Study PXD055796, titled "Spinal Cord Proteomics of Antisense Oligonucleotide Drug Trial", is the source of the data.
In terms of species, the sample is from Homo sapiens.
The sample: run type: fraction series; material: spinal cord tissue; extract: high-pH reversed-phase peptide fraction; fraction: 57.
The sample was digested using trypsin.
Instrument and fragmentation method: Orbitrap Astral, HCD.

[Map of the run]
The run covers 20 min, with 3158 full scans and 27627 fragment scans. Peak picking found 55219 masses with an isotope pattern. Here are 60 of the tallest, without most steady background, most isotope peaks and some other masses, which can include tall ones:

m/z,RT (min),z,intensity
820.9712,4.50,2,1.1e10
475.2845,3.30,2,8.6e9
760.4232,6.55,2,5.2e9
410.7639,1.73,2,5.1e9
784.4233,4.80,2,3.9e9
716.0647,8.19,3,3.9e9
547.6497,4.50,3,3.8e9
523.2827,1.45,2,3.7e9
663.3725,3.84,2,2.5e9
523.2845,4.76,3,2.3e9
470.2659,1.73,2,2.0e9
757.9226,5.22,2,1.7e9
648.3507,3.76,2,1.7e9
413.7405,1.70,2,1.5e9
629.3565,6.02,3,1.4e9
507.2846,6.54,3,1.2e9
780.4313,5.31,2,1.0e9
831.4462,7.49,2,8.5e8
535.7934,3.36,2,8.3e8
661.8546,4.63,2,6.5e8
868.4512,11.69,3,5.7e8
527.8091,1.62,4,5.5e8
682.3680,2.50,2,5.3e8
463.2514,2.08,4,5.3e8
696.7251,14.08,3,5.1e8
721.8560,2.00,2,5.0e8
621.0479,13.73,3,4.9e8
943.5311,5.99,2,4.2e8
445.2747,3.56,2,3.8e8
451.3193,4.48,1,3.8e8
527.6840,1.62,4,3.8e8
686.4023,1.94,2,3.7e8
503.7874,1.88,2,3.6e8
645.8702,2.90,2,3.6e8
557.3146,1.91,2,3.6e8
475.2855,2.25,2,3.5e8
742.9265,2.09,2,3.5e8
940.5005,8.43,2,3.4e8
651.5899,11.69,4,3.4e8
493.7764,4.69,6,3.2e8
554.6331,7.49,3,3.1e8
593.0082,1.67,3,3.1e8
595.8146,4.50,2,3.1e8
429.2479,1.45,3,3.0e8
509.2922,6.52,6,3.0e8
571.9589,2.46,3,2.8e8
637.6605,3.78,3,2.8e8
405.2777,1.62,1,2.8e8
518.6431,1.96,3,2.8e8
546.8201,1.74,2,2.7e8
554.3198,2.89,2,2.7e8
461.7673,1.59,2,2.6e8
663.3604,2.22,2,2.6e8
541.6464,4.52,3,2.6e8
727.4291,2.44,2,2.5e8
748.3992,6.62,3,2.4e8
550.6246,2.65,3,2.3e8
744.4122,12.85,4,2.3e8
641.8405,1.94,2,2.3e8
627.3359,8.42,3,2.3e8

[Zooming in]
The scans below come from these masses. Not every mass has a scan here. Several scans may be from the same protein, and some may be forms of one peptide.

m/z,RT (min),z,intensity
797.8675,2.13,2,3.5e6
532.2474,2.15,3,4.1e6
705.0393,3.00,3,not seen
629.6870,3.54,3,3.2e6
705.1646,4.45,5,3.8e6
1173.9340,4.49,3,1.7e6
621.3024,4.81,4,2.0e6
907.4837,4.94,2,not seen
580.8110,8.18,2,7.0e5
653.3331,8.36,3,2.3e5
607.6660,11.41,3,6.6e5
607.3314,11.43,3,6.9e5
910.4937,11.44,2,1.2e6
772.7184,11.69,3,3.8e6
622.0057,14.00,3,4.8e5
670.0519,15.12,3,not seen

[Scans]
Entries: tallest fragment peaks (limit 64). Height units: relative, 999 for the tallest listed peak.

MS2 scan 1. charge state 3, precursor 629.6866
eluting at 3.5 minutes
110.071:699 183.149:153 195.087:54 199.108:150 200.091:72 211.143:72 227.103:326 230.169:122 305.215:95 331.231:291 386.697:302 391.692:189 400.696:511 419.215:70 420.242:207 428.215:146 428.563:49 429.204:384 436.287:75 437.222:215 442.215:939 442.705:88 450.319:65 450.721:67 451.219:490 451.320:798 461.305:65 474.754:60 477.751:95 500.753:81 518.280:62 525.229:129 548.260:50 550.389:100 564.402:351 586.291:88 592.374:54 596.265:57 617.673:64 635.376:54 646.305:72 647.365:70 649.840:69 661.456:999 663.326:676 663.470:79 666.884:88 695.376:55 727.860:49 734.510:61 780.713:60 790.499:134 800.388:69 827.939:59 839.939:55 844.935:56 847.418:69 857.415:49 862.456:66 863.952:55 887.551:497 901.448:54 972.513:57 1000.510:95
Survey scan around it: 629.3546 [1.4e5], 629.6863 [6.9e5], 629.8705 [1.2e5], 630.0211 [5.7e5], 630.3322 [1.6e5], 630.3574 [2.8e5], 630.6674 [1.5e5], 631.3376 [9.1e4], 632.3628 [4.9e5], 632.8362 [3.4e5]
Peak annotations: imm(H) 110.071, internal PL-CO 183.149, internal PE-CO 199.108, internal PL 211.143, internal PE 227.103, intact tag 305.215, y(3) 2+ 331.231, b(4)-H2O 2+ 391.692, b(4) 2+ 400.696, b(1) 420.242, b(5)-H2O 2+ 442.215, b(5)-NH3 2+ 442.705, b(5) 2+ 451.219, y(1) 451.320, b(6) 2+ 500.753, y(2) 564.402, b(3)-NH3 646.305, y(3) 661.456, b(3) 663.326, y(4) 790.499, b(4) 800.388, y(5) 887.551, b(6) 1000.510
Proposed peptides:
1. [TMTpro]-DQDHTVPEPLK[TMTpro]	high
Source protein: Microtubule-associated protein 6 (MAP6, Q96JE9)

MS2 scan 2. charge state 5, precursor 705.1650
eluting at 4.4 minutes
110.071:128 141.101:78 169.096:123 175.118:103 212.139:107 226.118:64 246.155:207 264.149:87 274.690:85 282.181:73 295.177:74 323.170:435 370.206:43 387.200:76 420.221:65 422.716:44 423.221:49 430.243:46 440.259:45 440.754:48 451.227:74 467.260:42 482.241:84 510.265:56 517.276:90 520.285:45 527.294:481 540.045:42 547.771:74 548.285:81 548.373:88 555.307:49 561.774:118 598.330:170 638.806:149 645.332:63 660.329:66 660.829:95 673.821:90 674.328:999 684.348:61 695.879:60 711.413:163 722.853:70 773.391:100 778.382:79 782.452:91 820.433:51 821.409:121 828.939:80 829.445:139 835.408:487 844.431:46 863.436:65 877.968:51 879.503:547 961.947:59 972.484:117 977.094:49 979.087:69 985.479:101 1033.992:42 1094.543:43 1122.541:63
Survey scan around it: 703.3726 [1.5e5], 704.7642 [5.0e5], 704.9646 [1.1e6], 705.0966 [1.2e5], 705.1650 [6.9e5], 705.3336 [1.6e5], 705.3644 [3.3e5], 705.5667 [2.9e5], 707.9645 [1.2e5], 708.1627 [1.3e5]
Peak annotations: imm(H) 110.071, internal AP-CO 141.101, internal AP 169.096, y(1) 175.118, internal PQ 226.118, y(2) 246.155, y(5) 2+ 264.149, internal PAL 282.181, internal PPQ 323.170, internal PPQP 420.221, y(4) 430.243, y(9) 2+ 440.259, internal PPQQ 451.227, y(5)-NH3 510.265, internal PPQPP 517.276, y(5) 527.294, internal PPPQQ 548.285, b(2) 555.307, b(7) 2+ 561.774, y(6) 598.330, b(9) 2+ 638.806, internal PPPPQQ 645.332, b(10) 2+ 674.328, b(3) 684.348, y(7) 711.413, b(11) 2+ 722.853, y(8) 782.452, y(16)-NH3 2+ 820.433, y(16) 2+ 828.939, y(16) 2+ isotope 829.445, b(13) 2+ 835.408, y(9) 879.503, b(16)-NH3 2+ 972.484, b(6) 985.479, a(7) 1094.543, b(7) 1122.541
Proposed peptides:
1. [TMTpro]-YSEATEHPGAPPQPPPPQQQAQPALAPPSAR at M+2	fairly high
Source protein: Microtubule-associated protein 6 (MAP6, Q96JE9)

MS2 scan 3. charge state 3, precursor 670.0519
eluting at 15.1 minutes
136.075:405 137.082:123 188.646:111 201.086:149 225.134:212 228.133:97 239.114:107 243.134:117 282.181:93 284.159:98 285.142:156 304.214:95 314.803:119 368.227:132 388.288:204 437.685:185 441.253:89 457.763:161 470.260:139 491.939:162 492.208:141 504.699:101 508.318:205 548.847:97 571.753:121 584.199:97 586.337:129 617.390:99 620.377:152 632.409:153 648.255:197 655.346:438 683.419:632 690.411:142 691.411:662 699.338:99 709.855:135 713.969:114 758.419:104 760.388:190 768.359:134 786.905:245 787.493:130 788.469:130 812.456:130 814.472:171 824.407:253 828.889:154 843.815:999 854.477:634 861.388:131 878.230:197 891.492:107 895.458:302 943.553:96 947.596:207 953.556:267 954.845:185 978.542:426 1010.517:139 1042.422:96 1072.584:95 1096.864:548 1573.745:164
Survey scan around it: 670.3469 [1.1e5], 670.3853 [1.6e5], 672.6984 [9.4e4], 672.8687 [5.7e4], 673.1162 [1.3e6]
Peak annotations: imm(Y) 136.075, internal PAL 282.181, b(3) 620.377, y(6) 683.419, b(4) 691.411, y(7) 814.472, b(5) 854.477, b(6) 953.556
Proposed peptides:
1. [TMTpro]-LMAAYVQLMPALVQR	fairly high
Source protein: Mitochondrial import inner membrane translocase subunit Tim10 B (TIMM10B, Q9Y5J6)

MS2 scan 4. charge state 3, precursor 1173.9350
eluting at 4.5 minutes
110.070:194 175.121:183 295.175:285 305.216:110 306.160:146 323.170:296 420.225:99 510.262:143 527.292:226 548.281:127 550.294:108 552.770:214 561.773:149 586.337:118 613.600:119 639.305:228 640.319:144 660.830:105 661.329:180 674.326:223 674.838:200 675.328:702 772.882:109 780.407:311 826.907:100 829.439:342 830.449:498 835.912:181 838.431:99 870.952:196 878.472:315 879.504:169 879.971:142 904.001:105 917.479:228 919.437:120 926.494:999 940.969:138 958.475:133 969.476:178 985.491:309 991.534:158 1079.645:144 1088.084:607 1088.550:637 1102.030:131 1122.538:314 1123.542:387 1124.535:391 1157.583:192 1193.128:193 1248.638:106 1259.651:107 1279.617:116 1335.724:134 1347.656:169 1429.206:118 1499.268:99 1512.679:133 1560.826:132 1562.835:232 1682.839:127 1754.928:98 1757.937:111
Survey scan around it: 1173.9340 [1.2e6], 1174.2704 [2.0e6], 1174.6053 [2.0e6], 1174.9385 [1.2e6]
Peak annotations: imm(H) 110.070, y(1) 175.121, intact tag 305.216, internal PPQ 323.170, internal PPQP 420.225, y(5)-NH3 510.262, y(5) 527.292, internal PPPQQ 548.281, b(7)-H2O 2+ 552.770, b(7) 2+ 561.773, b(10) 2+ 674.326, y(15) 2+ 780.407, b(13)-NH3 2+ 826.907, b(5)-H2O 838.431, y(9) 879.504, y(18)-NH3 2+ 917.479, b(6) 985.491, b(7) 1122.538, b(7) isotope 1123.542, b(19) 2+ 1157.583, y(25)-NH3 2+ 1259.651, b(10) 1347.656
Proposed peptides:
1. [TMTpro]-YSEATEHPGAPPQPPPPQQQAQPALAPPSAR	fairly high
Source protein: Microtubule-associated protein 6 (MAP6, Q96JE9)

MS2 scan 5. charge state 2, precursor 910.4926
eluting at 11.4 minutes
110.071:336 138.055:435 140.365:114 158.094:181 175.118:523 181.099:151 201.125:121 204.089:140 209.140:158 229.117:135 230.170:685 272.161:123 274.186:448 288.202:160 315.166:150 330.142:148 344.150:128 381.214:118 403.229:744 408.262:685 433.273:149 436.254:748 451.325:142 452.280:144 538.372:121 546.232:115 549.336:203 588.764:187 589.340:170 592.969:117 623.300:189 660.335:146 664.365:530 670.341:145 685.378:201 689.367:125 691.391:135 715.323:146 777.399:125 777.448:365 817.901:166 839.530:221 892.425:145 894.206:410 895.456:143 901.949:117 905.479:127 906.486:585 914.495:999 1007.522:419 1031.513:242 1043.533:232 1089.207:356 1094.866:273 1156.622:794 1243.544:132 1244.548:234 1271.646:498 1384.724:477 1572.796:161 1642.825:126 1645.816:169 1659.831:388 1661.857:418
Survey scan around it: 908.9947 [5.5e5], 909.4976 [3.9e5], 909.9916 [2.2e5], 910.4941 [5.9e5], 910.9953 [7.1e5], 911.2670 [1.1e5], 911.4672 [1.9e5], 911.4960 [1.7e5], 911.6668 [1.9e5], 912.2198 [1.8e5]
Peak annotations: y(1)-NH3 158.094, y(1) 175.118, internal ID 229.117, y(2) 274.186, y(3) 403.229, a(1) 408.262, b(1) 436.254, b(2) 549.336, b(3) 664.365, b(4) 777.448, b(5) 906.486, y(8) 914.495, y(9) 1043.533, y(10) 1156.622, y(11) 1271.646, y(12) 1384.724
Proposed peptides:
1. [TMTpro]-MIDLEPTVVDEVR	high
Source protein: Tubulin alpha-8 chain (TUBA8, Q9NY65)

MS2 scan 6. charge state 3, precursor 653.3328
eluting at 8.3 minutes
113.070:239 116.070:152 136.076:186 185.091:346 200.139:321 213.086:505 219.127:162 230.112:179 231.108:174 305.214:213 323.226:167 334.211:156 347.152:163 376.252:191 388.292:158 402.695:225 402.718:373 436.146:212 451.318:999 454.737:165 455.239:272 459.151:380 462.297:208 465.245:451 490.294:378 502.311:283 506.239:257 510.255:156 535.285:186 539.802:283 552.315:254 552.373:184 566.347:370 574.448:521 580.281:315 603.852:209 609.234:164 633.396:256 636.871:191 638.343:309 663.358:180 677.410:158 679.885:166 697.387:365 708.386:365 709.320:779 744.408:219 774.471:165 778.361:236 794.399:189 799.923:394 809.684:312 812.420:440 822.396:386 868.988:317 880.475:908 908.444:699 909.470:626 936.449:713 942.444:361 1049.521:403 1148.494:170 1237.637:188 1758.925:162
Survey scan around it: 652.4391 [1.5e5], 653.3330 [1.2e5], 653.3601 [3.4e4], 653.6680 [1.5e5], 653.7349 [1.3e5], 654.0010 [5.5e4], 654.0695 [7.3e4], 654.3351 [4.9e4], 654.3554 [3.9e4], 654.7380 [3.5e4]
Peak annotations: intact tag 305.214, y(1) 451.318, y(5) 2+ 455.239, internal PDMD 459.151, b(1) 465.245, y(2) 566.347, b(2) 580.281, y(3) 697.387, b(3) 709.320, y(4)-H2O 794.399, y(4) 812.420, b(4) 822.396, a(5) 908.444, y(5) 909.470, b(5) 936.449, b(6) 1049.521
Proposed peptides:
1. [TMTpro]-C[Carbamidomethyl]DEINLPDMDK[TMTpro]	high
Source protein: Cytoplasmic dynein 1 heavy chain 1 (DYNC1H1, Q14204)

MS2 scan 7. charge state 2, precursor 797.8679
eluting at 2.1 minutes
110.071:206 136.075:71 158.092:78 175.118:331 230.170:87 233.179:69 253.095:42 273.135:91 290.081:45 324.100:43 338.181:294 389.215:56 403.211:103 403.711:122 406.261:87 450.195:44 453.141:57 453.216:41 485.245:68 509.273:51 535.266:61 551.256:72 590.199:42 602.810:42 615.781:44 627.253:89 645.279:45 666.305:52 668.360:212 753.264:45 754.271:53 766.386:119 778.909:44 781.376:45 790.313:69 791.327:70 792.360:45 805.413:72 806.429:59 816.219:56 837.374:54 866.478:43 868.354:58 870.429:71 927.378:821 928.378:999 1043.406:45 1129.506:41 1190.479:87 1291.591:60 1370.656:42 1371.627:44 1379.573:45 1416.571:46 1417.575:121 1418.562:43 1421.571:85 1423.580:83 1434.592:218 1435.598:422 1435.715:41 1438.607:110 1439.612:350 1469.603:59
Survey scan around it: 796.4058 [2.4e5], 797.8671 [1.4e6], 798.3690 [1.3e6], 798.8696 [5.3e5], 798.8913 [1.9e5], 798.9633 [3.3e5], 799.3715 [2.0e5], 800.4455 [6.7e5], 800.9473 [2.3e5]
Peak annotations: imm(H) 110.071, imm(Y) 136.075, y(1)-NH3 158.092, y(1) 175.118, y(2) 338.181, b(4) 2+ 403.211, b(1) 406.261, y(3)-NH3 450.195, internal YC[Carbamidomethyl]E 453.141, internal HYC[Carbamidomethyl]E 590.199, y(4) 627.253, b(3) 668.360, y(5) 790.313, b(4) 805.413, y(6) 927.378
Proposed peptides:
1. [TMTpro]-TFDHYC[Carbamidomethyl]EYR	high
Source protein: Cytoplasmic dynein 1 heavy chain 1 (DYNC1H1, Q14204)

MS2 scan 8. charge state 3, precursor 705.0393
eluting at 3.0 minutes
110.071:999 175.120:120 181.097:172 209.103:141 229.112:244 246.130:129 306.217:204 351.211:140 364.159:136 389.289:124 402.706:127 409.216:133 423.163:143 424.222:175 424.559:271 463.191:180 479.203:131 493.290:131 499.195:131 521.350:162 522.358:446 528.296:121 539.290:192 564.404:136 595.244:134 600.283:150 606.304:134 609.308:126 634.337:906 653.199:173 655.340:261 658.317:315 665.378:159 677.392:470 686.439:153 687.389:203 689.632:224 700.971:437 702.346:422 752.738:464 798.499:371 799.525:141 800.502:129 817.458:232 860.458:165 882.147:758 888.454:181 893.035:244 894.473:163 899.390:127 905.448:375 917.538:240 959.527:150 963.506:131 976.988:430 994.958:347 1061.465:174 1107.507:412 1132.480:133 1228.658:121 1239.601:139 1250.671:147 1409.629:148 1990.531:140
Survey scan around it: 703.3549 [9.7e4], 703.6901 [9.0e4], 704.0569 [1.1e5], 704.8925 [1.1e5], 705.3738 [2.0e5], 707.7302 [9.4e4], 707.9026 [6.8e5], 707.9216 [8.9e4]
Peak annotations: imm(H) 110.071, internal SHAL 409.216, b(2) 493.290, y(2) 522.358, y(4) 798.499, b(6) 905.448, b(8) 1107.507
Proposed peptides:
1. [TMTpro]-STAEPDDSHALYAK[TMTpro]	fairly high
Source protein: Atrial natriuretic peptide receptor 2 (NPR2, P20594)

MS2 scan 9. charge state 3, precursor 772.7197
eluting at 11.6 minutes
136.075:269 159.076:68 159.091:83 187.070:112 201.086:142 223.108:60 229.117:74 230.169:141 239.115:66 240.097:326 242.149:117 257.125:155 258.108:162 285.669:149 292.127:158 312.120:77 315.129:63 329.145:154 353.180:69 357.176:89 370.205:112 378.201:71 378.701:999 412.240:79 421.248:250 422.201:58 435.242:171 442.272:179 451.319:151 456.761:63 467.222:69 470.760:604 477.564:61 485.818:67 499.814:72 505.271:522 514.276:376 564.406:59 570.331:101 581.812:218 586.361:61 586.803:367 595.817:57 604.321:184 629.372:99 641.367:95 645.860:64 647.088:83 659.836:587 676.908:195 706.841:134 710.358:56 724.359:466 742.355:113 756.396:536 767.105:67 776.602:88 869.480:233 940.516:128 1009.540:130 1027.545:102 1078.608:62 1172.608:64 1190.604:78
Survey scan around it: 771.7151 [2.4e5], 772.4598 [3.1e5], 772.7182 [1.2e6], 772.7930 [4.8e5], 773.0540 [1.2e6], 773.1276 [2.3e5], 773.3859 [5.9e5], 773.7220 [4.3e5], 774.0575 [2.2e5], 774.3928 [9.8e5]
Peak annotations: b(4) 2+ 378.701, b(5) 2+ 435.242, y(1) 451.319, b(6) 2+ 470.760, b(7)-H2O 2+ 505.271, b(7) 2+ 514.276, b(4) 756.396, b(5) 869.480, b(6) 940.516, b(7)-H2O 1009.540, b(7) 1027.545
Proposed peptides:
1. [TMTpro]-ENHALASSSLC[Carbamidomethyl]M[Oxidation]DEK[TMTpro]	low
Source protein: Cell surface glycoprotein CD200 receptor 1 (CD200R1, Q8TD46), if the peptide is right

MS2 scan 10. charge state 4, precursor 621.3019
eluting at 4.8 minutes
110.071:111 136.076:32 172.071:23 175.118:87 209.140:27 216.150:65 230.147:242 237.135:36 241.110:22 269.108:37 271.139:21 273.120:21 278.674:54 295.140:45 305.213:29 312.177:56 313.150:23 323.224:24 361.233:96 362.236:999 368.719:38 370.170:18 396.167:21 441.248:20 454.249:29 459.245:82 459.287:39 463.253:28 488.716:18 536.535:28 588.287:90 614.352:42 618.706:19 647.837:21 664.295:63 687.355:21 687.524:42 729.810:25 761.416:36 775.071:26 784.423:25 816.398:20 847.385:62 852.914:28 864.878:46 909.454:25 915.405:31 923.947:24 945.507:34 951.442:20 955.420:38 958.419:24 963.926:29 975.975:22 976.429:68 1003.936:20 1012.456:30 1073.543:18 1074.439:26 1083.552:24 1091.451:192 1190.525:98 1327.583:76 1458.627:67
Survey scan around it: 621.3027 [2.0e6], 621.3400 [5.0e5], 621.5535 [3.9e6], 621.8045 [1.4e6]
Peak annotations: imm(H) 110.071, internal NG 172.071, y(1) 175.118, internal HV-CO 209.140, internal HV 237.135, internal MH-CO 241.110, internal MH 269.108, internal NGV 271.139, internal TNG 273.120, internal PTN-H2O 295.140, intact tag 305.213, y(2) 312.177, internal PTN 313.150, b(1) 362.236, internal PTNG 370.170, y(3) 459.245, b(2) 459.287, y(7) 2+ 488.716, y(4) 588.287, y(10) 2+ 664.295, y(5) 687.355, y(11) 2+ 729.810, y(6) 847.385, y(14) 2+ 864.878, y(15) 2+ 915.405, y(16)-NH3 2+ 955.420, y(7)-H2O 958.419, y(16) 2+ 963.926, y(7) 976.429, y(17)-NH3 2+ 1003.936, y(17) 2+ 1012.456, y(8)-NH3 1074.439, y(8) 1091.451, y(9) 1190.525, y(10) 1327.583, y(11) 1458.627
Proposed peptides:
1. [TMTpro]-GPPPTNGVMHVDEC[Carbamidomethyl]VEFHR	high
Source protein: Cytoplasmic FMR1-interacting protein 2 (CYFIP2, Q96F07)

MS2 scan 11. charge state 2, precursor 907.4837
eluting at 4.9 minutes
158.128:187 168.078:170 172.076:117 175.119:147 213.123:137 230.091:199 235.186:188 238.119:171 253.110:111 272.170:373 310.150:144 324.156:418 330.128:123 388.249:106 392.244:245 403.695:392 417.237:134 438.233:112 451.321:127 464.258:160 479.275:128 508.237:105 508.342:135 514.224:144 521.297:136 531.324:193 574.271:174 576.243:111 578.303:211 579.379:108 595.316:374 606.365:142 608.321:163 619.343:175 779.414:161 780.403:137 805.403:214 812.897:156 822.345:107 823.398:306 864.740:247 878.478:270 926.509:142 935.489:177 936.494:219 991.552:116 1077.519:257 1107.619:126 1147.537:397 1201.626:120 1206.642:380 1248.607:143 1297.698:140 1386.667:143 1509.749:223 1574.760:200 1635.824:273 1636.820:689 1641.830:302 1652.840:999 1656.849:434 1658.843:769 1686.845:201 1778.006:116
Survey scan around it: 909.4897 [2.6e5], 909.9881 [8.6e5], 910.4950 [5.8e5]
Peak annotations: y(1) 175.119, y(2) 272.170, internal PPE 324.156, b(1) 392.244, b(2) 479.275, internal PSPPE 508.237, y(5) 595.316, b(3) 608.321, y(7) 779.414, b(5)-H2O 805.403, b(5) 823.398, y(8) 878.478, b(6) 936.494, y(9) 991.552, b(9)-H2O 1201.626, y(11) 1206.642
Proposed peptides:
1. [TMTpro]-SSEQSLVPSPPEPR	high
Source protein: Evolutionarily conserved signaling intermediate in Toll pathway, mitochondrial (ECSIT, Q9BQ95)

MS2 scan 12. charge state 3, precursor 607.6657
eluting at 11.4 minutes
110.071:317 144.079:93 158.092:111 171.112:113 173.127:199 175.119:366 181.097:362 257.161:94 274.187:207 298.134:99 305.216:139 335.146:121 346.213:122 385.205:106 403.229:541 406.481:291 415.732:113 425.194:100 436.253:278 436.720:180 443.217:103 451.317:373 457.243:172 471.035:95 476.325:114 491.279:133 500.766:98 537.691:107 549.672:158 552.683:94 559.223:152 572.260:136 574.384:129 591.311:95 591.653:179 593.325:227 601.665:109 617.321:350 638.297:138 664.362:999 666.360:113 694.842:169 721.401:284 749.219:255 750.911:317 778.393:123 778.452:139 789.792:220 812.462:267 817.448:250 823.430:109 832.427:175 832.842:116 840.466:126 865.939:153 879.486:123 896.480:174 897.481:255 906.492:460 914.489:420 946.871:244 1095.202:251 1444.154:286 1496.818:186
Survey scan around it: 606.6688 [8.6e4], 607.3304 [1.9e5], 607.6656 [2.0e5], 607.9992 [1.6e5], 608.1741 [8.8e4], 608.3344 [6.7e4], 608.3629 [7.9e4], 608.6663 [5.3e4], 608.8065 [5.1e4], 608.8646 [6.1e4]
Peak annotations: y(1)-NH3 158.092, y(1) 175.119, y(2)-NH3 257.161, y(2) 274.187, intact tag 305.216, y(3) 403.229, b(1) 436.253, y(5) 617.321, b(3) 664.362, y(7) 817.448, y(8)-H2O 896.480, y(8)-H2O isotope 897.481, b(5) 906.492, y(8) 914.489
Proposed peptides:
1. [TMTpro]-MIDLEPTVVDEVR at M+1	high
Source protein: Tubulin alpha-8 chain (TUBA8, Q9NY65)

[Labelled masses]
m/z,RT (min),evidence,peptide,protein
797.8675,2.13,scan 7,[TMTpro]-TFDHYC[Carbamidomethyl]EYR,DYNC1H1
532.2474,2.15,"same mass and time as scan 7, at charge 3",[TMTpro]-TFDHYC[Carbamidomethyl]EYR,DYNC1H1
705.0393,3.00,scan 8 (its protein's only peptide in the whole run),[TMTpro]-STAEPDDSHALYAK[TMTpro],NPR2 (rests on one peptide)
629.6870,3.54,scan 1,[TMTpro]-DQDHTVPEPLK[TMTpro],MAP6
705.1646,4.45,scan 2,[TMTpro]-YSEATEHPGAPPQPPPPQQQAQPALAPPSAR at M+2,MAP6
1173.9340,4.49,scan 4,[TMTpro]-YSEATEHPGAPPQPPPPQQQAQPALAPPSAR,MAP6
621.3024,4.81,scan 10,[TMTpro]-GPPPTNGVMHVDEC[Carbamidomethyl]VEFHR,CYFIP2
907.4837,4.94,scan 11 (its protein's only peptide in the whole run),[TMTpro]-SSEQSLVPSPPEPR,ECSIT (rests on one peptide)
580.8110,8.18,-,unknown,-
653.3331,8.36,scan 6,[TMTpro]-C[Carbamidomethyl]DEINLPDMDK[TMTpro],DYNC1H1
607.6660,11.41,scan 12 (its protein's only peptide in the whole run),[TMTpro]-MIDLEPTVVDEVR at M+1,TUBA8 (rests on one peptide)
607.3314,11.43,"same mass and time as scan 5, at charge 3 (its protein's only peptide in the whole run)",[TMTpro]-MIDLEPTVVDEVR,TUBA8 (rests on one peptide)
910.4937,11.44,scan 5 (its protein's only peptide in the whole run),[TMTpro]-MIDLEPTVVDEVR,TUBA8 (rests on one peptide)
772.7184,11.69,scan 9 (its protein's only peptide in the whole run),[TMTpro]-ENHALASSSLC[Carbamidomethyl]M[Oxidation]DEK[TMTpro] (uncertain),"CD200R1, if the peptide is right (rests on one peptide)"
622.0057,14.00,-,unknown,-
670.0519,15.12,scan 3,[TMTpro]-LMAAYVQLMPALVQR,TIMM10B

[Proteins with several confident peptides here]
- Scans 1, 2 and 4: 2 peptides of Microtubule-associated protein 6 (MAP6, Q96JE9). These scans cover residues 33-63 and 506-516 of its 813 residues.
- Scans 6 and 7: 2 peptides of Cytoplasmic dynein 1 heavy chain 1 (DYNC1H1, Q14204). These scans cover residues 2634-2642 and 2663-2673 of its 4646 residues.